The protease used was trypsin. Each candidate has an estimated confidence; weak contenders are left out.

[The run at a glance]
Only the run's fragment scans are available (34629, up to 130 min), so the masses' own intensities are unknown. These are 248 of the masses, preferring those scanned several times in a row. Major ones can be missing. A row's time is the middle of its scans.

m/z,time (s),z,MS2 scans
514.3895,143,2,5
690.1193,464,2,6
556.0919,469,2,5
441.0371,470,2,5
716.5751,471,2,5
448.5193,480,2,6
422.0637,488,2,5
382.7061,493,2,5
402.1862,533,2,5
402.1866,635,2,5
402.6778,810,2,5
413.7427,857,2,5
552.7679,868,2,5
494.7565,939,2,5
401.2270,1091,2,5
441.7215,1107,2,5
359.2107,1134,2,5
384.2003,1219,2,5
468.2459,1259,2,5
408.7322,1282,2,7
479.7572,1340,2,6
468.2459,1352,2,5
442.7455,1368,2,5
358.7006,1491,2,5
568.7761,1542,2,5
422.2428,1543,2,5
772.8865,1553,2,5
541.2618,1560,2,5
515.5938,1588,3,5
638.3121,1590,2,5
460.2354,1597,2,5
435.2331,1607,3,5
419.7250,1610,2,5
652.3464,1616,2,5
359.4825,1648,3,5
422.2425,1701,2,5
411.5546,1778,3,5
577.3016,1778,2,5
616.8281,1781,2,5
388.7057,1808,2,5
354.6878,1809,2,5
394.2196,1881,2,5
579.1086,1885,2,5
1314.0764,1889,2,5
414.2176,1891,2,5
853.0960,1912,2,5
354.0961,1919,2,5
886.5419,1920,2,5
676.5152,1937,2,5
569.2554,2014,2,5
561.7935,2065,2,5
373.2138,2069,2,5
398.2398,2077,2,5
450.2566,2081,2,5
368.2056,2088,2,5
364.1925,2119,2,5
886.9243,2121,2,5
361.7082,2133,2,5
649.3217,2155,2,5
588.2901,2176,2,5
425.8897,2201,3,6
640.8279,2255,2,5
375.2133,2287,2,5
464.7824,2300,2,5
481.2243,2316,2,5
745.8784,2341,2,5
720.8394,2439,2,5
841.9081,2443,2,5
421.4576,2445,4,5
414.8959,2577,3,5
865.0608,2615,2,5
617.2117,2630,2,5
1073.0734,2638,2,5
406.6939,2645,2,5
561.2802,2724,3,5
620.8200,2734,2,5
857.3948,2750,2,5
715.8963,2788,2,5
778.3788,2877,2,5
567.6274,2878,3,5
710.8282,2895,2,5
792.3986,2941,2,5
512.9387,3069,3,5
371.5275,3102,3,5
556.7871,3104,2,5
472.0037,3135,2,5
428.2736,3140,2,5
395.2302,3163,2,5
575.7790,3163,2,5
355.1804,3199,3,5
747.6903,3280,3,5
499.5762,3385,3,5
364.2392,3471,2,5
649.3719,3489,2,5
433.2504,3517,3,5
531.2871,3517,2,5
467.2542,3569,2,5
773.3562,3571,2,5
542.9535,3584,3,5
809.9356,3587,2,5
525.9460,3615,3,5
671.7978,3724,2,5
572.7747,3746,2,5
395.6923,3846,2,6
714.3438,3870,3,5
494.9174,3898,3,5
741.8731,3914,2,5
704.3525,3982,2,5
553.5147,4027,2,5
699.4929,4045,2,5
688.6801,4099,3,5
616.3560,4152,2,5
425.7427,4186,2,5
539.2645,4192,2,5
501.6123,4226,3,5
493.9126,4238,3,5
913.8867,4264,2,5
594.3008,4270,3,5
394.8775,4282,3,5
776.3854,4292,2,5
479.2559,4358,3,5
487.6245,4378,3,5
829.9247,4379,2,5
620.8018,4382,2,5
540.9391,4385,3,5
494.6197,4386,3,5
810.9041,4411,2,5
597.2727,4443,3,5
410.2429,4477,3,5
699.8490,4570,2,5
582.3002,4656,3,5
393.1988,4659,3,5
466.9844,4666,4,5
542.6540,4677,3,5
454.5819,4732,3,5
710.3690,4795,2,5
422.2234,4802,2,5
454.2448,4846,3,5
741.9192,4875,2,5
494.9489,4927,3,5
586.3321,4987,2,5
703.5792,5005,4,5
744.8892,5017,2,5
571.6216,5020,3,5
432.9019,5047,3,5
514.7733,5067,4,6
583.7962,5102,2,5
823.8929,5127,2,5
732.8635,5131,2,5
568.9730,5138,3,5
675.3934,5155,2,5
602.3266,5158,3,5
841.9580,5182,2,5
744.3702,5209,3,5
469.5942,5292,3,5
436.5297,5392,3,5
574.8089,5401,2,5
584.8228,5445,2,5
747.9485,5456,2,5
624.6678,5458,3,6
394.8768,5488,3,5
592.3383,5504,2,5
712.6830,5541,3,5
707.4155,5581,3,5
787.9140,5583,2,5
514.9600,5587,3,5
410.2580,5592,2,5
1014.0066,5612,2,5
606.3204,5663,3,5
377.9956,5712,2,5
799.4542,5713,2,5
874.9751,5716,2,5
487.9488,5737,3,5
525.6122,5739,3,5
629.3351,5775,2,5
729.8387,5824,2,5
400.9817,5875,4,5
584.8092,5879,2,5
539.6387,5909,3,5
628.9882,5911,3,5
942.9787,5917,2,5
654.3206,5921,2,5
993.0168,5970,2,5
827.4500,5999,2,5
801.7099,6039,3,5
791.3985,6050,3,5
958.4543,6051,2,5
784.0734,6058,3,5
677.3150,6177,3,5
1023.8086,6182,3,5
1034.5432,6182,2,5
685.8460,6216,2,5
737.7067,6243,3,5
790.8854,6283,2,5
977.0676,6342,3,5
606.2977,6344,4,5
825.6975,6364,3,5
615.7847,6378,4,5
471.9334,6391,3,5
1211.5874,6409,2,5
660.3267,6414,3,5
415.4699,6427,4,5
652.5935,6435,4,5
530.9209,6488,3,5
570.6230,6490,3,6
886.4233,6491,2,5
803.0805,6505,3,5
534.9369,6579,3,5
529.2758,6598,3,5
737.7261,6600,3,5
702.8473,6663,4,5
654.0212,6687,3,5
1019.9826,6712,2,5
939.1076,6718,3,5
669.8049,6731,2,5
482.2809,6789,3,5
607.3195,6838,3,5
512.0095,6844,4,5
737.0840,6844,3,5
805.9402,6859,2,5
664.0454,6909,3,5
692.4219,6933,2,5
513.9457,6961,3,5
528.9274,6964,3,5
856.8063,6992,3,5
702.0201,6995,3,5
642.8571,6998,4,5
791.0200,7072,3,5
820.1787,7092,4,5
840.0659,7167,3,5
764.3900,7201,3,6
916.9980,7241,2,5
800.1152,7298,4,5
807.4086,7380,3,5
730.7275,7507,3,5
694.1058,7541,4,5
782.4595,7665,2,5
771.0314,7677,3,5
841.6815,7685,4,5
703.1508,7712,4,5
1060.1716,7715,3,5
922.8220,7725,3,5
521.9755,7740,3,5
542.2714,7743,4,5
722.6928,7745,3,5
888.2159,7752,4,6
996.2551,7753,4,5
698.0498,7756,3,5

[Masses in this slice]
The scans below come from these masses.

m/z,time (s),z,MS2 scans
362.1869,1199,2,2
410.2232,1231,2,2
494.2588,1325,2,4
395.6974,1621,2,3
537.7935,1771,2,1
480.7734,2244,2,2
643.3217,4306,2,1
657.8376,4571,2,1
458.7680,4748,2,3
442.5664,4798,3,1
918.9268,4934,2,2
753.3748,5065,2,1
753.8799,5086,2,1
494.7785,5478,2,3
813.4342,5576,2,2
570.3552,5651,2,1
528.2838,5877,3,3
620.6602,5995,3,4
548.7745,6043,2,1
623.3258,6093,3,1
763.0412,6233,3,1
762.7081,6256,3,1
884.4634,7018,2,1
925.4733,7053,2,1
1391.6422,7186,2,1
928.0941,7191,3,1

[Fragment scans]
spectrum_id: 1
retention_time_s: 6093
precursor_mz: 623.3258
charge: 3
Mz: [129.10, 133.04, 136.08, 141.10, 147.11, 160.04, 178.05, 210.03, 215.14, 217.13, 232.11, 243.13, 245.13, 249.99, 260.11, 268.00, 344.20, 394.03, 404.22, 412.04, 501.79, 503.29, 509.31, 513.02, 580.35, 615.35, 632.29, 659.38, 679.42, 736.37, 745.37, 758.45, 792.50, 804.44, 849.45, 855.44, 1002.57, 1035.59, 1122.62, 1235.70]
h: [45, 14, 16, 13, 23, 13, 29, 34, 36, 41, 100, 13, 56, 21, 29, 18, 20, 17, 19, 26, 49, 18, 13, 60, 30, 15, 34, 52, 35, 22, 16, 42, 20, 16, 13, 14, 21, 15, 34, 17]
Peak assignments: {"y1": 147.11, "y4": 509.31, "y5": 580.35, "y6": 679.42, "y7": 792.50, "y9": 1035.59, "y10": 1122.62, "y11": 1235.70, "y15++": 804.44, "b2": 260.11, "y1-H2O": 129.10, "a1": 133.04, "a2": 232.11}
Peptide: C[Carbamidomethyl]VAETALSDQLVASFKK at M+1, firm, 99%

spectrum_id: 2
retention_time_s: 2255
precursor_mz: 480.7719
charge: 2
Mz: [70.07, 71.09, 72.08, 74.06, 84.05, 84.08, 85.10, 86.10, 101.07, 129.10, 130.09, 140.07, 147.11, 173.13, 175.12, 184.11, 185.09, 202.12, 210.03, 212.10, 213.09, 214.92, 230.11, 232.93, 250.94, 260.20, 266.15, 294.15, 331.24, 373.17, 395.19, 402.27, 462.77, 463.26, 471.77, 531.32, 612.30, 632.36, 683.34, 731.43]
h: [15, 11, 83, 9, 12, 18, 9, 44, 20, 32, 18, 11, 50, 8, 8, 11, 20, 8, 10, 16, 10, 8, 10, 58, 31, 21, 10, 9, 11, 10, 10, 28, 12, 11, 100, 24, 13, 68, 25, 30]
Peak assignments: {"y1": 147.11, "y2": 260.20, "y3": 331.24, "y4": 402.27, "y5": 531.32, "y6": 632.36, "y7": 731.43, "b2": 230.11, "y1-H2O": 129.10, "y1-NH3": 130.09, "b2-H2O": 212.10, "b2-NH3": 213.09, "b6-H2O": 612.30, "b7-H2O": 683.34, "a1": 101.07, "a2": 202.12, "precursor-H2O++": 471.77, "int(TEAA)": 373.17, "imm(V)": 72.08, "imm(T)": 74.06, "imm(E-H2O)": 84.05, "imm(K-NH3)": 84.08, "imm(L/I)": 86.10}
Peptide: QTVTEAALK, good, 90%; QTVTEAAIK, speculative, 10%

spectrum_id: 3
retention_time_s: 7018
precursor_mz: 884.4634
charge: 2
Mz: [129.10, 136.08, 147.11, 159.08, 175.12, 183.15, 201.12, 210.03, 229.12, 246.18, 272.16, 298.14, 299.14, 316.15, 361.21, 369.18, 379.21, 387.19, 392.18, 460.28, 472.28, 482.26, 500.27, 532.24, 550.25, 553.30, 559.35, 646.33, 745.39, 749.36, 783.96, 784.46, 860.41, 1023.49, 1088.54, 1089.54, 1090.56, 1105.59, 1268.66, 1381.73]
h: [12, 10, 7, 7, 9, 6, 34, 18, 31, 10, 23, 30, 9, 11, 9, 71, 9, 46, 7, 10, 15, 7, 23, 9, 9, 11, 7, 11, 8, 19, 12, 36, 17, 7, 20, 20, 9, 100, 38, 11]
Peak assignments: {"y1": 147.11, "y2": 246.18, "y3": 361.21, "y4": 460.28, "y5": 559.35, "y10": 1105.59, "y10++": 553.30, "y11": 1268.66, "y12": 1381.73, "b2": 229.12, "b3": 316.15, "b4": 387.19, "b5": 500.27, "y1-H2O": 129.10, "y10-NH3": 1088.54, "b3-H2O": 298.14, "b4-H2O": 369.18, "b5-H2O": 482.26, "a2": 201.12, "a5": 472.28, "int(SA)": 159.08, "int(ISA)": 272.16, "int(PNS)": 299.14, "int(PNSTFV)": 646.33, "imm(Y)": 136.08, "y10-NH3 isotope": 1089.54}
Peptide: DISALYPNSTFVVDVK, firm, 99%

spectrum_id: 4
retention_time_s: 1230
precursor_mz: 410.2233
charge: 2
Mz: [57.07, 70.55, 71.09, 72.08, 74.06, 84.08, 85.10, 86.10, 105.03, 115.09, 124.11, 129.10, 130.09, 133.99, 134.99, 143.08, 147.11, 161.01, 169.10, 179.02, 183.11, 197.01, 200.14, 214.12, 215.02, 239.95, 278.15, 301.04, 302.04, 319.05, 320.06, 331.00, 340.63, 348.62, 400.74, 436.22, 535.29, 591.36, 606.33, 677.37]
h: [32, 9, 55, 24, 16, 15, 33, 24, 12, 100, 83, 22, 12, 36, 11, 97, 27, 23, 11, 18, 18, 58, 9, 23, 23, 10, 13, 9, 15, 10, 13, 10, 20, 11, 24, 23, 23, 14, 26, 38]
Peak assignments: {"y1": 147.11, "y2": 278.15, "y4": 436.22, "y5": 535.29, "y6": 606.33, "y7": 677.37, "b2": 143.08, "b3": 214.12, "y1-H2O": 129.10, "y1-NH3": 130.09, "a2": 115.09, "imm(V)": 72.08, "imm(K-NH3)": 84.08}
Peptide: AAAAVSAMK, firm, 99%

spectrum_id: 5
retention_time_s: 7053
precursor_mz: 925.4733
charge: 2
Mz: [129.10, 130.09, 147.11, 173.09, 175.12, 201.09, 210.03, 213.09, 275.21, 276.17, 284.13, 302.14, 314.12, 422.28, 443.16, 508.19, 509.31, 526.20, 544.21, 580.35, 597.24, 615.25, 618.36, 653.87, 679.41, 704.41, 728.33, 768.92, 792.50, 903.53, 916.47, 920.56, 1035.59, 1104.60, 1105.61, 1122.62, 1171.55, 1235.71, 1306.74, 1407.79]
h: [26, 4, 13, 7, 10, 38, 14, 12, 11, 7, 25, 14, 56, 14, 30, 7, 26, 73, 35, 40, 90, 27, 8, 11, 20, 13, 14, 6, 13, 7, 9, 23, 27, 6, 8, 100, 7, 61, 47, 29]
Peak assignments: {"y1": 147.11, "y2": 275.21, "y3": 422.28, "y4": 509.31, "y5": 580.35, "y6": 679.41, "y7": 792.50, "y8": 920.56, "y9": 1035.59, "y10": 1122.62, "y11": 1235.71, "y11++": 618.36, "y12": 1306.74, "y12++": 653.87, "y13": 1407.79, "y13++": 704.41, "y14++": 768.92, "b3": 314.12, "b4": 443.16, "b5": 544.21, "b6": 615.25, "b7": 728.33, "b11": 1171.55, "y1-H2O": 129.10, "y1-NH3": 130.09, "y8-NH3": 903.53, "y10-H2O": 1104.60, "b5-H2O": 526.20, "b6-H2O": 597.24, "precursor-H2O++": 916.47, "int(TA)": 173.09, "int(AE)": 201.09, "int(FK)": 276.17, "int(AET-H2O)": 284.13, "int(AET)": 302.14, "y10-H2O isotope": 1105.61}
Peptide: C[Pyro-carbamidomethyl]VAETALSDQLVASFKK, fair, 70%

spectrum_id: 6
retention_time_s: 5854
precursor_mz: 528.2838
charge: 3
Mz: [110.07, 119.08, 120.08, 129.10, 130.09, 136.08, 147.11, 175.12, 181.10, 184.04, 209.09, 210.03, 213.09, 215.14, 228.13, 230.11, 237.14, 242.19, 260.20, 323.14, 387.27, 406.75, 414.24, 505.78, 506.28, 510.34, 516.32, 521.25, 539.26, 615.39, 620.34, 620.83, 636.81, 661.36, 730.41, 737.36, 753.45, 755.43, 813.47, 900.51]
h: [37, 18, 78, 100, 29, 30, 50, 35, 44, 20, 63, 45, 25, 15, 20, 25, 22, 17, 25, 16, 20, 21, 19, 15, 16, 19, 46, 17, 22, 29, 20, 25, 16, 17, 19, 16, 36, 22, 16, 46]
Peak assignments: {"y1": 147.11, "y2": 260.20, "y4": 510.34, "y6": 753.45, "y7": 900.51, "y1-H2O": 129.10, "y1-NH3": 130.09, "y2-H2O": 242.19, "y10-H2O++": 620.34, "y10-NH3++": 620.83, "b2-H2O": 209.09, "imm(H)": 110.07, "imm(F)": 120.08}
Peptide: EPVQTQFGWHIIK, good, 90%

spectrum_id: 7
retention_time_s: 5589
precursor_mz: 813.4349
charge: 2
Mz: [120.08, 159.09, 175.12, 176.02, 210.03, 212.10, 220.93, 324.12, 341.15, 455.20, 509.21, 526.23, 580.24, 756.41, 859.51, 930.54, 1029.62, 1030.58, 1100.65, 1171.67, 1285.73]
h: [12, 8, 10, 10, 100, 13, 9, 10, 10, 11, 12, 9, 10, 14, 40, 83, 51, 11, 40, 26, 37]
Peak assignments: {"y1": 175.12, "y8": 859.51, "y9": 930.54, "y10": 1029.62, "y11": 1100.65, "y12": 1171.67, "y13": 1285.73, "y15++": 756.41, "b2": 212.10, "b3": 341.15, "b4": 455.20, "b5": 526.23, "b3-NH3": 324.12, "b5-NH3": 509.21, "b6-NH3": 580.24}
Peptide: NPENAAVAATTGLLQR, firm, 99%

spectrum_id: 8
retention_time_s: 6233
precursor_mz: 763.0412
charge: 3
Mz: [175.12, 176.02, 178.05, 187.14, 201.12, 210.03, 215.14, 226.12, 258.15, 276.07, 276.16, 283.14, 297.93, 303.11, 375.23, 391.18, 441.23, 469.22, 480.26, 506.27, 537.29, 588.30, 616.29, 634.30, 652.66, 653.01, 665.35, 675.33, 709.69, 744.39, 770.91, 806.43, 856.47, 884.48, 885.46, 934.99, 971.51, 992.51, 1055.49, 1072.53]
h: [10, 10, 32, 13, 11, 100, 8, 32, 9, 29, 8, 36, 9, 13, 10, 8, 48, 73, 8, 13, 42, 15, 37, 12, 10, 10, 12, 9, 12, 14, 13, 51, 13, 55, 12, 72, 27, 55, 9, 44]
Peak assignments: {"y2": 276.16, "y3": 375.23, "y13++": 770.91, "y14++": 806.43, "y16++": 884.48, "y17++": 934.99, "y18++": 992.51, "y19++": 1072.53, "b3": 303.11, "y2-H2O": 258.15, "y9-H2O": 1055.49}
Peptide: AAC[Carbamidomethyl]DTGVATRPITDFTAYVEK at M+1, good, 90%

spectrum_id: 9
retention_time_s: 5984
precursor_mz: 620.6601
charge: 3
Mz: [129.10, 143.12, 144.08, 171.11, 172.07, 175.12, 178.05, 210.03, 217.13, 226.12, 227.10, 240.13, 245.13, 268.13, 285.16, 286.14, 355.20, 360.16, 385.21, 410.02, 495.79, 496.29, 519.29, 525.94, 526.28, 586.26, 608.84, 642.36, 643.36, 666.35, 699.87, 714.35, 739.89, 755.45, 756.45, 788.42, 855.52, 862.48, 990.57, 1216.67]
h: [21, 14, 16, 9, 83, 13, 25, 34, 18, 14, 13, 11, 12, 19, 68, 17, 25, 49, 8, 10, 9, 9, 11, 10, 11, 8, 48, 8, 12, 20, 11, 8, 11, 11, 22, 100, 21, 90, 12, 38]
Peak assignments: {"y1": 175.12, "y5": 519.29, "y8": 862.48, "y9": 990.57, "y9++": 495.79, "y11": 1216.67, "y11++": 608.84, "y12++": 666.35, "y13++": 739.89, "y14++": 788.42, "y14+++": 525.94, "b2": 172.07, "b3": 285.16, "b3-NH3": 268.13, "a2": 144.08, "int(GI-CO)": 143.12, "int(GI)": 171.11, "int(PF-CO)": 217.13, "int(PE)": 227.10, "int(PF)": 245.13, "int(PEK)": 355.20, "int(PFD)": 360.16, "int(PFDPE)": 586.26, "int(PFDPEK)": 714.35, "y9++ isotope": 496.29, "y14+++ isotope": 526.28}
Peptide: NGIPFDPEKPFVTSGVR, firm, 99%

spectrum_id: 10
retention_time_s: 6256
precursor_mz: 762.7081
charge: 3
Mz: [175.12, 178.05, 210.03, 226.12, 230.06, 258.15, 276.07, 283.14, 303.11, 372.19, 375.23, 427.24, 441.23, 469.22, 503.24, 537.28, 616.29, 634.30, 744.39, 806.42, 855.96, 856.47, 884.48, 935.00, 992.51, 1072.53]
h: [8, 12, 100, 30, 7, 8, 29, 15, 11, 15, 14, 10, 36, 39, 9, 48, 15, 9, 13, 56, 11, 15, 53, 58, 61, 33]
Peak assignments: {"y3": 375.23, "y14++": 806.42, "y15++": 855.96, "y16++": 884.48, "y17++": 935.00, "y18++": 992.51, "y19++": 1072.53, "b3": 303.11, "y2-H2O": 258.15, "int(C[Carbamidomethyl]D)": 276.07}
Peptide: AAC[Carbamidomethyl]DTGVATRPITDFTAYVEK, good, 90%

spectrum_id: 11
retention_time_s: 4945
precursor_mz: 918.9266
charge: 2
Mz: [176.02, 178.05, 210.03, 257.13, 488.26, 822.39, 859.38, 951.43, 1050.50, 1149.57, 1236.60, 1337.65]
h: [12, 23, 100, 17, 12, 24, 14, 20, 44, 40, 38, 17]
Peak assignments: {"y7": 822.39, "y8": 951.43, "y9": 1050.50, "y10": 1149.57, "y11": 1236.60, "y12": 1337.65, "b3": 257.13, "y4-NH3": 488.26}
Peptide: AGQENTSVVEMEGNMIK, good, 90%

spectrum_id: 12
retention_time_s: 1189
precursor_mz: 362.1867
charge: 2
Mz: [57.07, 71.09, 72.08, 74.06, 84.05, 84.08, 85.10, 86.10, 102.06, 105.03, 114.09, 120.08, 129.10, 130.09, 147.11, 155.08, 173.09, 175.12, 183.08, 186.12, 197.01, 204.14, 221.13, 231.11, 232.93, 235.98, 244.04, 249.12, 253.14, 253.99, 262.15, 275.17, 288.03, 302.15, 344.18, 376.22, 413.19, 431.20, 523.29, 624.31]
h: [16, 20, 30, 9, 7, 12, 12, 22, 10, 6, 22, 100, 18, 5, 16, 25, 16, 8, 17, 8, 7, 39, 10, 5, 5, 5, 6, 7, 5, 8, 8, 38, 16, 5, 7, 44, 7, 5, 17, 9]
Peak assignments: {"y1": 147.11, "y2": 204.14, "y3": 275.17, "y4": 376.22, "y5": 523.29, "y5++": 262.15, "y1-H2O": 129.10, "y1-NH3": 130.09, "y2-H2O": 186.12, "y5-H2O++": 253.14, "b2-H2O": 183.08, "b4-H2O": 431.20, "a1": 102.06, "a2": 173.09, "int(FT-CO)": 221.13, "int(FT-H2O)": 231.11, "int(FT)": 249.12, "imm(T)": 74.06, "imm(E-H2O)": 84.05, "imm(K-NH3)": 84.08, "imm(F)": 120.08}
Peptide: EAFTAGK, firm, 99%

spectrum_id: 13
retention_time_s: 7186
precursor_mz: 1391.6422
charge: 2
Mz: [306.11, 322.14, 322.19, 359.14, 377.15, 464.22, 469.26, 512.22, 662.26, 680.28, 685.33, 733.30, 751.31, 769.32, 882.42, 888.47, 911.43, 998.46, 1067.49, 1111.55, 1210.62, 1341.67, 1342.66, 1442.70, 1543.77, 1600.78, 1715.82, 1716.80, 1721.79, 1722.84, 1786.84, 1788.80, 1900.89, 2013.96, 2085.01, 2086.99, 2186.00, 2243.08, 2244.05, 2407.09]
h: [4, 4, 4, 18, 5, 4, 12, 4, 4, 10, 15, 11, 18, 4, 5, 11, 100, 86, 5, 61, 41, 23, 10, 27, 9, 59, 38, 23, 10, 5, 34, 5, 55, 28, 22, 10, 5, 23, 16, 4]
Peak assignments: {"y2": 322.19, "y3": 469.26, "y5": 685.33, "y7": 911.43, "y8": 998.46, "y9": 1111.55, "y10": 1210.62, "y11": 1341.67, "y12": 1442.70, "y13": 1543.77, "y14": 1600.78, "y15": 1715.82, "y16": 1786.84, "y17": 1900.89, "y18": 2013.96, "y19": 2085.01, "y21": 2243.08, "b3": 306.11, "b4": 377.15, "b8": 769.32, "b9": 882.42, "b11": 1067.49, "b4-H2O": 359.14, "b7-H2O": 680.28, "b8-H2O": 751.31, "int(SAY)": 322.14}
Peptide: SMSAYGTALNADGTTMVLSPESEFFR, firm, 99%

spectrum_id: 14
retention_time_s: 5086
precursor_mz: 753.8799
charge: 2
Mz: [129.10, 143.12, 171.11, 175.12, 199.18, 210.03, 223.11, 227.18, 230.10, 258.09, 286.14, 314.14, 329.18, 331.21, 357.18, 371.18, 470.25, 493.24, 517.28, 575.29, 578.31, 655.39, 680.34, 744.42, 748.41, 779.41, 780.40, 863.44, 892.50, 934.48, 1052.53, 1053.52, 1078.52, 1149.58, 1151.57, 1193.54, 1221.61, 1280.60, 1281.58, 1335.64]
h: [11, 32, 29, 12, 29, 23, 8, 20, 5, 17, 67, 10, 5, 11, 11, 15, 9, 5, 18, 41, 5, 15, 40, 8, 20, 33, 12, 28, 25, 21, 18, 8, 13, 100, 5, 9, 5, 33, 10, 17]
Peak assignments: {"y1": 175.12, "y3": 331.21, "y5": 517.28, "y6": 680.34, "y7": 779.41, "y8": 892.50, "y9": 1052.53, "y10": 1149.58, "y10++": 575.29, "y12": 1335.64, "b2": 171.11, "b3": 286.14, "b4": 357.18, "a2": 143.12, "a4": 329.18, "int(PC[Carbamidomethyl]I)": 371.18, "int(PC[Carbamidomethyl]IV)": 470.25}
Peptide: AVDAPC[Carbamidomethyl]IVYGEVGR at M+1, firm, 99%

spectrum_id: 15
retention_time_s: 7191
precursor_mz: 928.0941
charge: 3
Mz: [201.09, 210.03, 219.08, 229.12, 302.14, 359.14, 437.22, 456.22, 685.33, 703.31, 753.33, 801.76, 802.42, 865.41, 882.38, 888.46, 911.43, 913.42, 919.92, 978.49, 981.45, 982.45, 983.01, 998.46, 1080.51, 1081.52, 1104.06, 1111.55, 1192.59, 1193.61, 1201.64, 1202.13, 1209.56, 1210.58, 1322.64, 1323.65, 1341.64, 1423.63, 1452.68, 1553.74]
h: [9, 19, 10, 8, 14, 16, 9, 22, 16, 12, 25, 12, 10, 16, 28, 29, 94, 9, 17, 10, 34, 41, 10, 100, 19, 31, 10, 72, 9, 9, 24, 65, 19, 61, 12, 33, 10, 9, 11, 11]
Same neutral mass as scan 13, in a different charge state and at about the same time. Recurring here: that scan's y5, y7, y8 and y9.
Peak assignments: {"y5": 685.33, "y7": 911.43, "y7++": 456.22, "y8": 998.46, "y9": 1111.55, "b2": 219.08, "y11-H2O": 1323.65, "b4-H2O": 359.14, "b15-H2O": 1423.63}
Peptide: SMSAYGTALNADGTTMVLSPESEFFR, tentative, 60%
Another precursor seems to contribute: TAETELEVVEGMQFDR (2+), giving b3 302.14, y3 437.22, y6 753.33, y7 882.38, y8 981.45, y9 1080.51, y10 1209.56, y11 1322.64

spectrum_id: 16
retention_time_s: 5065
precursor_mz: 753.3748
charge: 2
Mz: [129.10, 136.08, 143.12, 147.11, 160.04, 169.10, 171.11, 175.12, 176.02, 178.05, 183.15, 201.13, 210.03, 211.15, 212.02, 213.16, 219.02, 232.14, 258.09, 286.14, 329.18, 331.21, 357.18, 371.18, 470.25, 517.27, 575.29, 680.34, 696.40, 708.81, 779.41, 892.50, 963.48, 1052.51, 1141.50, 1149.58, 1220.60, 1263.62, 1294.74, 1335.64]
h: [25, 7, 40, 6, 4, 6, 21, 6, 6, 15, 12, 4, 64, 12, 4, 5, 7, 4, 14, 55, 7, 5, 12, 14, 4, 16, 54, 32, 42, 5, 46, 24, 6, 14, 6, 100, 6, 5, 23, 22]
Peak assignments: {"y1": 175.12, "y2": 232.14, "y3": 331.21, "y5": 517.27, "y6": 680.34, "y7": 779.41, "y8": 892.50, "y9": 1052.51, "y10": 1149.58, "y10++": 575.29, "y11": 1220.60, "y12": 1335.64, "b2": 171.11, "b3": 286.14, "b4": 357.18, "a2": 143.12, "a4": 329.18, "int(AP)": 169.10, "int(IV)": 213.16, "int(PC[Carbamidomethyl])": 258.09, "int(PC[Carbamidomethyl]I)": 371.18, "int(PC[Carbamidomethyl]IV)": 470.25, "imm(Y)": 136.08}
Peptide: AVDAPC[Carbamidomethyl]IVYGEVGR, firm, 99%

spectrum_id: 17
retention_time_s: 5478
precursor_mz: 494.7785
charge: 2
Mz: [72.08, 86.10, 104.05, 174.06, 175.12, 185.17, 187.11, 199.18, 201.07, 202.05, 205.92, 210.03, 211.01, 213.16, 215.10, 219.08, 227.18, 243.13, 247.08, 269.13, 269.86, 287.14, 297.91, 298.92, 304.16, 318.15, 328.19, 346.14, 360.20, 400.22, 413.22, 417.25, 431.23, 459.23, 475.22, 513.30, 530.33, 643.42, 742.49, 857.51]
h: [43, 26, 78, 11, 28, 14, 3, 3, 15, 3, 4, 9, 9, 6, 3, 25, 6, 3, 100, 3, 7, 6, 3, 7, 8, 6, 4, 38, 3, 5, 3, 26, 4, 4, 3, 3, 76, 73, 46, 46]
Peak assignments: {"y1": 175.12, "y2": 304.16, "y3": 417.25, "y4": 530.33, "y5": 643.42, "y6": 742.49, "y7": 857.51, "b2": 247.08, "b3": 346.14, "b4": 459.23, "y2-NH3": 287.14, "y3-NH3": 400.22, "y4-NH3": 513.30, "a2": 219.08, "a3": 318.15, "a4": 431.23, "int(VI-CO)": 185.17, "int(DV-CO)": 187.11, "int(IL-CO)": 199.18, "int(VI)": 213.16, "int(DV)": 215.10, "int(IL)": 227.18, "int(LE)": 243.13, "int(DVI)": 328.19, "imm(V)": 72.08, "imm(L/I)": 86.10, "imm(M)": 104.05}
Peptide: MDVILLER, firm, 99%

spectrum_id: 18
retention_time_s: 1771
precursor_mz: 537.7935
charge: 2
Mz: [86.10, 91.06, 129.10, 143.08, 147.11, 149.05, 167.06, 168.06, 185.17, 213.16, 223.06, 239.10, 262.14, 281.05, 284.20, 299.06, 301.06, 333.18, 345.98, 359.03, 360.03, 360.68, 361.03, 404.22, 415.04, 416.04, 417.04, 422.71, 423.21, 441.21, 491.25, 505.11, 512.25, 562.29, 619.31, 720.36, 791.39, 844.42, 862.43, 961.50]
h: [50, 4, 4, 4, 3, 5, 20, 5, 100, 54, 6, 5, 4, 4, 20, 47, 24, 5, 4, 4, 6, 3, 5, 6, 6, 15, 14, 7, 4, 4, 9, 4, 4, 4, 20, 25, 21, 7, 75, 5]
Peak assignments: {"y1": 147.11, "y2": 262.14, "y3": 333.18, "y4": 404.22, "y5": 491.25, "y6": 562.29, "y7": 619.31, "y8": 720.36, "y8++": 360.68, "y9": 791.39, "y10": 862.43, "y11": 961.50, "b2": 213.16, "b3": 284.20, "y1-H2O": 129.10, "y10-H2O": 844.42, "y10-H2O++": 422.71, "y10-NH3++": 423.21, "a2": 185.17, "int(AA)": 143.08, "imm(L/I)": 86.10}
Peptide: LVAATGASAADK, fair, 75%; IVAATGASAADK, speculative, 20%

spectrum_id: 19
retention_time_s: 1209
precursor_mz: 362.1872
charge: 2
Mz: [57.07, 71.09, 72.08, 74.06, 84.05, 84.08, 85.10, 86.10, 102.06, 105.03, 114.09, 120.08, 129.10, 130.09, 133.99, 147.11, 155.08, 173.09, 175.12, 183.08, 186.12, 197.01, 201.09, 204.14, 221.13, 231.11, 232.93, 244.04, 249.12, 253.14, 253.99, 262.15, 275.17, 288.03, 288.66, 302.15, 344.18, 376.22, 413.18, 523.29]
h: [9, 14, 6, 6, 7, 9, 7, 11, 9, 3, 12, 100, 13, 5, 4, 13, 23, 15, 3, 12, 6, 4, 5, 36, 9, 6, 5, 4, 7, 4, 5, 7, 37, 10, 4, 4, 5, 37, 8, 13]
Same precursor as scan 12 and at about the same time. The peaks in common include scan 12's y1, y2, y3, y4, y5 and y5++.
Peak assignments: {"y1": 147.11, "y2": 204.14, "y3": 275.17, "y4": 376.22, "y5": 523.29, "y5++": 262.15, "b2": 201.09, "y1-H2O": 129.10, "y1-NH3": 130.09, "y2-H2O": 186.12, "y5-H2O++": 253.14, "y6-H2O++": 288.66, "b2-H2O": 183.08, "a1": 102.06, "a2": 173.09, "int(FT-CO)": 221.13, "int(FT-H2O)": 231.11, "int(FT)": 249.12, "imm(T)": 74.06, "imm(E-H2O)": 84.05, "imm(K-NH3)": 84.08, "imm(F)": 120.08}
Peptide: EAFTAGK, firm, 99%

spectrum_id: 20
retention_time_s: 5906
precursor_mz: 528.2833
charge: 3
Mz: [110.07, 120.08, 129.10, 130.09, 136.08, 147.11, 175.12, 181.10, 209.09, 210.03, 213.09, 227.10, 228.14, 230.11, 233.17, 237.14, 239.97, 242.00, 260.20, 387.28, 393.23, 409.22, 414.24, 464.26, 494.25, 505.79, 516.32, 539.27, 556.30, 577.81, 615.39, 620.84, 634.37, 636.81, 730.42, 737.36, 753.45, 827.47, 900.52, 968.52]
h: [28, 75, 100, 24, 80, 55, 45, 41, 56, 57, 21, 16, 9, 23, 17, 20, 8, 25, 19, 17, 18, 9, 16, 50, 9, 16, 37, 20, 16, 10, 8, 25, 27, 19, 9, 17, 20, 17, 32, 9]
The same precursor as scan 6. Recurring here: scan 6's y1, y2, y6 and y7.
Peak assignments: {"y1": 147.11, "y2": 260.20, "y6": 753.45, "y7": 900.52, "b2": 227.10, "y1-H2O": 129.10, "y1-NH3": 130.09, "b2-H2O": 209.09, "int(GWHI)": 494.25, "imm(H)": 110.07, "imm(F)": 120.08}
Peptide: EPVQTQFGWHIIK, good, 90%

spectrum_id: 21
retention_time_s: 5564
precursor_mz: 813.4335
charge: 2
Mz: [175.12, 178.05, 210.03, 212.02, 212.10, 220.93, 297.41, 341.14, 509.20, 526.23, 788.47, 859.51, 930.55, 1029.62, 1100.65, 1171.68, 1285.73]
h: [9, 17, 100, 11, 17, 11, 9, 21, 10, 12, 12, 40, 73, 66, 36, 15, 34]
The same precursor as scan 7 and at about the same time. Shared peaks include scan 7's b5, y1, y8, y9, y10, y11, y12 and y13.
Peak assignments: {"y1": 175.12, "y7": 788.47, "y8": 859.51, "y9": 930.55, "y10": 1029.62, "y11": 1100.65, "y12": 1171.68, "y13": 1285.73, "b2": 212.10, "b3": 341.14, "b5": 526.23, "b5-NH3": 509.20}
Peptide: NPENAAVAATTGLLQR, firm, 99%

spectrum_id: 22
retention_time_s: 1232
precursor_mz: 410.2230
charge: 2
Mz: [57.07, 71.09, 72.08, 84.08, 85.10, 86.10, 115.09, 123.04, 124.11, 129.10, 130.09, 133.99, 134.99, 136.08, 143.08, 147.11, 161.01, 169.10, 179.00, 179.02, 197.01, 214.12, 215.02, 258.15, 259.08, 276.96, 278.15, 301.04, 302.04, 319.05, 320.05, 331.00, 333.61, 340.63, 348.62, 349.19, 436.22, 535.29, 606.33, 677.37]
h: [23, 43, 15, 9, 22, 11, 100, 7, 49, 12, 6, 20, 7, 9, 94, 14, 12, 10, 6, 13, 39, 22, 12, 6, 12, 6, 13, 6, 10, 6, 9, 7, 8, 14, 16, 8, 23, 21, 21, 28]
Same precursor as scan 4 and at about the same time. Shared peaks include scan 4's b2, b3, y1, y2, y4, y5, y6 and y7.
Peak assignments: {"y1": 147.11, "y2": 278.15, "y3": 349.19, "y4": 436.22, "y5": 535.29, "y6": 606.33, "y7": 677.37, "b2": 143.08, "b3": 214.12, "y1-H2O": 129.10, "y1-NH3": 130.09, "a2": 115.09, "int(AVS)": 258.15, "imm(V)": 72.08, "imm(K-NH3)": 84.08}
Peptide: AAAAVSAMK, firm, 99%

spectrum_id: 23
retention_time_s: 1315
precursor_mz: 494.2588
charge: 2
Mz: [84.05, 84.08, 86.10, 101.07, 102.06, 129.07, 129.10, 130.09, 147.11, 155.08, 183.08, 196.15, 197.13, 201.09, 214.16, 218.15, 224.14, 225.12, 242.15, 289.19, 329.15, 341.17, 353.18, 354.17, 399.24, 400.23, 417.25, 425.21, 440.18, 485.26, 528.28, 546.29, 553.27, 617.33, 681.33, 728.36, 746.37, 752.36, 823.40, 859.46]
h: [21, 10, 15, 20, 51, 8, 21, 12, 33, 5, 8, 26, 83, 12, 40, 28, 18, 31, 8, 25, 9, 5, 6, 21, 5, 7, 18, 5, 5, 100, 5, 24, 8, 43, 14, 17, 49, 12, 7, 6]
Peak assignments: {"y1": 147.11, "y2": 218.15, "y3": 289.19, "y4": 417.25, "y5": 546.29, "y6": 617.33, "y7": 746.37, "y8": 859.46, "b2": 242.15, "y1-H2O": 129.10, "y1-NH3": 130.09, "y4-H2O": 399.24, "y5-H2O": 528.28, "y7-H2O": 728.36, "b2-H2O": 224.14, "b2-NH3": 225.12, "b3-H2O": 353.18, "b3-NH3": 354.17, "b4-NH3": 425.21, "b5-H2O": 553.27, "b6-H2O": 681.33, "b7-H2O": 752.36, "b8-H2O": 823.40, "a1": 101.07, "a2": 214.16, "precursor-H2O++": 485.26, "int(EA-H2O)": 183.08, "int(EA)": 201.09, "int(AEQ)": 329.15, "imm(E-H2O)": 84.05, "imm(K-NH3)": 84.08, "imm(L/I)": 86.10, "imm(E)": 102.06}
Peptide: QLEAEQAAK, good, 90%; QIEAEQAAK, speculative, 10%

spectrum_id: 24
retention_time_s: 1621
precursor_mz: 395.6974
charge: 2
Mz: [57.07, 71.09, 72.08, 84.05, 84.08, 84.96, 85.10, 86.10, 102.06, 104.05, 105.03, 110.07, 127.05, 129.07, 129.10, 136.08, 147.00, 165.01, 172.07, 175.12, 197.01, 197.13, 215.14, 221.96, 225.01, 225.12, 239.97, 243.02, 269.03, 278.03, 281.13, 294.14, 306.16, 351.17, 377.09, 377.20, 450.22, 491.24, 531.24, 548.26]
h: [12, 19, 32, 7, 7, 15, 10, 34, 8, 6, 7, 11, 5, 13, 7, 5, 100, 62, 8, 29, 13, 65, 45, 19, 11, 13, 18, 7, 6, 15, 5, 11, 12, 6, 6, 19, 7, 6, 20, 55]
Peak assignments: {"y1": 175.12, "y2": 306.16, "y3": 377.20, "y4": 491.24, "y5": 548.26, "y5-NH3": 531.24, "b2-H2O": 225.12, "a1": 102.06, "a2": 215.14, "imm(E-H2O)": 84.05, "imm(L/I)": 86.10, "imm(M)": 104.05}
Peptide: EIGNAMR, good, 95%

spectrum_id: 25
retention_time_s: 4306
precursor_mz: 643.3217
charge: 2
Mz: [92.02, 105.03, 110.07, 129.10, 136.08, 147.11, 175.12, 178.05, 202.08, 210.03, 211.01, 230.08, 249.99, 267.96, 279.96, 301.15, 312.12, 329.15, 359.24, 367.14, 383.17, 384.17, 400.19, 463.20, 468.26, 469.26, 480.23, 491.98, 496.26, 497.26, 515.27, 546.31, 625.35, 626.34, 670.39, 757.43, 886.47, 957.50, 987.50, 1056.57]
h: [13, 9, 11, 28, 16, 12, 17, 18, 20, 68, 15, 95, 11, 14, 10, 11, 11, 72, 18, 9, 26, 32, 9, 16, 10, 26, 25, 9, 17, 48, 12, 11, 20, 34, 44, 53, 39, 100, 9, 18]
Peak assignments: {"y1": 175.12, "y3": 359.24, "y6": 670.39, "y7": 757.43, "y8": 886.47, "y9": 957.50, "y10": 1056.57, "b2": 230.08, "b3": 329.15, "b4": 400.19, "b3-NH3": 312.12, "a2": 202.08, "a3": 301.15}
Peptide: NDVAESPVDLAR, firm, 99%

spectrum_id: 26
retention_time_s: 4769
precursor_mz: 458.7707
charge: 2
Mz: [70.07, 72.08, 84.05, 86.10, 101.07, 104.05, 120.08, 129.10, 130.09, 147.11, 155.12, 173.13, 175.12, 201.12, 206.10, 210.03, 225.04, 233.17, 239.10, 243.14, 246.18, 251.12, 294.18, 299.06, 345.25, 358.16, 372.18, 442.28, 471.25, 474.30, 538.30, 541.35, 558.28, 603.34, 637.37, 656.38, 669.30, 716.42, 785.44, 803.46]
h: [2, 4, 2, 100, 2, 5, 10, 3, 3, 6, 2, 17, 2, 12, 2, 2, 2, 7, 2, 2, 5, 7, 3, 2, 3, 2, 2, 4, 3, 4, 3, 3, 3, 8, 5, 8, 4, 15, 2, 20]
Peak assignments: {"y1": 147.11, "y2": 246.18, "y3": 345.25, "y4": 474.30, "y5": 603.34, "y6": 716.42, "y7": 803.46, "b2": 201.12, "y1-H2O": 129.10, "y1-NH3": 130.09, "y7-H2O": 785.44, "a2": 173.13, "int(LE)": 243.14, "int(EEV)": 358.16, "int(LEE)": 372.18, "int(LEEV)": 471.25, "imm(V)": 72.08, "imm(E-H2O)": 84.05, "imm(L/I)": 86.10}
Peptide: LSLEEVVK, firm, 99%

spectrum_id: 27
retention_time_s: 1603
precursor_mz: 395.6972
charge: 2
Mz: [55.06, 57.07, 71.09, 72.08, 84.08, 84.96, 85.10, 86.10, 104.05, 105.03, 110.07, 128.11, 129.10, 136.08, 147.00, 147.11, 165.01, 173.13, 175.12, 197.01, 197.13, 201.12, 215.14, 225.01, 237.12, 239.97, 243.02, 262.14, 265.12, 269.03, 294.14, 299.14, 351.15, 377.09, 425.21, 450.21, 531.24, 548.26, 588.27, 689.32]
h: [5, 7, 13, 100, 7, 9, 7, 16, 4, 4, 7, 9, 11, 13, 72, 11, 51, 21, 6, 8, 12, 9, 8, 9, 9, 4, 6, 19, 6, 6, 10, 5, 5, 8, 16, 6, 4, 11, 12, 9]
Peak assignments: {"y1": 175.12, "y5": 548.26, "y5-NH3": 531.24, "a2": 215.14, "imm(L/I)": 86.10, "imm(M)": 104.05}
Peptide: EIGNAMR, tentative, 40%

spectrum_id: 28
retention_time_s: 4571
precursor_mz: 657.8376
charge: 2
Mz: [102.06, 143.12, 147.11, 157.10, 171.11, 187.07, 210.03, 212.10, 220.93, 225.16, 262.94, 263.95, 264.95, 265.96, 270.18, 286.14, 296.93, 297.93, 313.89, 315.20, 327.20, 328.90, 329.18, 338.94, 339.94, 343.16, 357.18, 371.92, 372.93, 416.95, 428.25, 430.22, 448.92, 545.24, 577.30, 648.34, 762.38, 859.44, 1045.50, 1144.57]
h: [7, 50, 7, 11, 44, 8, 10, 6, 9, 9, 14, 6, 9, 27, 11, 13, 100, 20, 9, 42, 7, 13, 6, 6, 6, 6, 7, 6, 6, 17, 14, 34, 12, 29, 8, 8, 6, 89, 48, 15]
Peak assignments: {"y1": 147.11, "y3": 315.20, "y5": 577.30, "y6": 648.34, "y7": 762.38, "y8": 859.44, "y10": 1045.50, "y11": 1144.57, "b2": 171.11, "b3": 270.18, "b4": 327.20, "a2": 143.12, "int(VG)": 157.10, "int(GE)": 187.07, "int(PN)": 212.10, "int(VGE)": 286.14, "int(PNAFD)": 545.24, "imm(E)": 102.06}
Peptide: GIVGEPNAFDPAK, firm, 99%

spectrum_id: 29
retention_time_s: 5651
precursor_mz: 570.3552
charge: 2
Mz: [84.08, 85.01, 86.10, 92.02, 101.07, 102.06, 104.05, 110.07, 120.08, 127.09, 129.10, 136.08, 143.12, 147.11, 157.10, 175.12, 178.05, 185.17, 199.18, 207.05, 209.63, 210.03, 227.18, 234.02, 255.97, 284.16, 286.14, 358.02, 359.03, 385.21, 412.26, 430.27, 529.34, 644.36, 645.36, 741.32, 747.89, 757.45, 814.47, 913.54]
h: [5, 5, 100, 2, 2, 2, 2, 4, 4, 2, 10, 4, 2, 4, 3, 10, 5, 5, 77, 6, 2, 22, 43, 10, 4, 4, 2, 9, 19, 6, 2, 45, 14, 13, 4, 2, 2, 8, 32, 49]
Peak assignments: {"y1": 147.11, "y4": 430.27, "y5": 529.34, "y6": 644.36, "y7": 757.45, "y8": 814.47, "y9": 913.54, "b2": 227.18, "y1-H2O": 129.10, "y4-H2O": 412.26, "a2": 199.18, "int(VG)": 157.10, "int(VPS)": 284.16, "int(GLD)": 286.14, "int(VGLD)": 385.21, "imm(K-NH3)": 84.08, "imm(L/I)": 86.10}
Peptide: LIVGLDVPSVK, firm, 99%

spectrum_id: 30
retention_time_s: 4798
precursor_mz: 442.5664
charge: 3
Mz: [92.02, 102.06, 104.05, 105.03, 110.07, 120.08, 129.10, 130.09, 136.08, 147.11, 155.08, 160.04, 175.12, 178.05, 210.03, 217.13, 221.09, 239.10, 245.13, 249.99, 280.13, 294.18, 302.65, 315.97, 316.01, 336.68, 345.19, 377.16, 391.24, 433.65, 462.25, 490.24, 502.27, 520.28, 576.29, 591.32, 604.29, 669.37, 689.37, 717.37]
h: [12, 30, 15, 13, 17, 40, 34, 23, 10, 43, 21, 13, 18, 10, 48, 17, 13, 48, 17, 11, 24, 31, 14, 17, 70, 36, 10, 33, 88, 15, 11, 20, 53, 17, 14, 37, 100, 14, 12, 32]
Peak assignments: {"y1": 147.11, "y2": 294.18, "y3": 391.24, "y4": 520.28, "y5": 591.32, "y1-H2O": 129.10, "y1-NH3": 130.09, "y4-H2O": 502.27, "b4-H2O": 377.16, "b5-H2O": 490.24, "b6-H2O": 604.29, "b6-H2O++": 302.65, "b7-H2O": 717.37, "a1": 102.06, "int(PF-CO)": 217.13, "int(PF)": 245.13, "imm(H)": 110.07, "imm(F)": 120.08}
Peptide: EAGHLNIAEPFK, good, 90%

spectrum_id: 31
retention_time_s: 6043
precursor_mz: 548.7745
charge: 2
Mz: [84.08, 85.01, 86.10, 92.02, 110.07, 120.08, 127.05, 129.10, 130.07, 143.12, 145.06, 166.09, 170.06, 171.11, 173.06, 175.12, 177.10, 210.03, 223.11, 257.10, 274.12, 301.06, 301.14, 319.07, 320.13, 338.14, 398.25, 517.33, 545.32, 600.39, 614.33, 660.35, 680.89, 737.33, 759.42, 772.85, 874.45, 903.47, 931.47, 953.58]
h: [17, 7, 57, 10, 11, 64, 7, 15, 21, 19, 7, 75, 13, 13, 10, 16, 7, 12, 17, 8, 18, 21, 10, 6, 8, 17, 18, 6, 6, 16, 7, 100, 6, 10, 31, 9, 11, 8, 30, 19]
Peak assignments: {"y1": 166.09, "y2": 223.11, "y3": 338.14, "b3": 398.25, "b4": 545.32, "b5": 660.35, "b6": 759.42, "b7": 874.45, "b8": 931.47, "y3-H2O": 320.13, "a4": 517.33, "a8": 903.47, "int(N[Deamidated]G-CO)": 145.06, "int(N[Deamidated]G)": 173.06, "imm(L/I)": 86.10, "imm(F)": 120.08}
Peptide: RLQFDVN[Deamidated]GF, firm, 99%

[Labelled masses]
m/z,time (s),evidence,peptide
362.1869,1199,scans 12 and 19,EAFTAGK
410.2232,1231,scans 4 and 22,AAAAVSAMK
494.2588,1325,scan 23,QLEAEQAAK
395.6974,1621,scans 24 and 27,EIGNAMR
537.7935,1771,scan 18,LVAATGASAADK (I or L uncertain)
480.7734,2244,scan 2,QTVTEAALK
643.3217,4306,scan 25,NDVAESPVDLAR
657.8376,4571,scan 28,GIVGEPNAFDPAK
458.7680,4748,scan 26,LSLEEVVK
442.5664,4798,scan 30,EAGHLNIAEPFK
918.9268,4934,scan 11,AGQENTSVVEMEGNMIK
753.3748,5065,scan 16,AVDAPC[Carbamidomethyl]IVYGEVGR
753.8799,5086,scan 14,AVDAPC[Carbamidomethyl]IVYGEVGR at M+1
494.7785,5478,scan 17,MDVILLER
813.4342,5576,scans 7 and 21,NPENAAVAATTGLLQR
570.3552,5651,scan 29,LIVGLDVPSVK
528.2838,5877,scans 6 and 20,EPVQTQFGWHIIK
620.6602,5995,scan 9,NGIPFDPEKPFVTSGVR
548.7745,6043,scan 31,RLQFDVN[Deamidated]GF
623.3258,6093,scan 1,C[Carbamidomethyl]VAETALSDQLVASFKK at M+1
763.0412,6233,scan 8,AAC[Carbamidomethyl]DTGVATRPITDFTAYVEK at M+1
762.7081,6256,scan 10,AAC[Carbamidomethyl]DTGVATRPITDFTAYVEK
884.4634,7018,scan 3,DISALYPNSTFVVDVK
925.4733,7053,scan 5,C[Pyro-carbamidomethyl]VAETALSDQLVASFKK (uncertain)
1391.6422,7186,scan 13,SMSAYGTALNADGTTMVLSPESEFFR
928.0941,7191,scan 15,SMSAYGTALNADGTTMVLSPESEFFR (uncertain)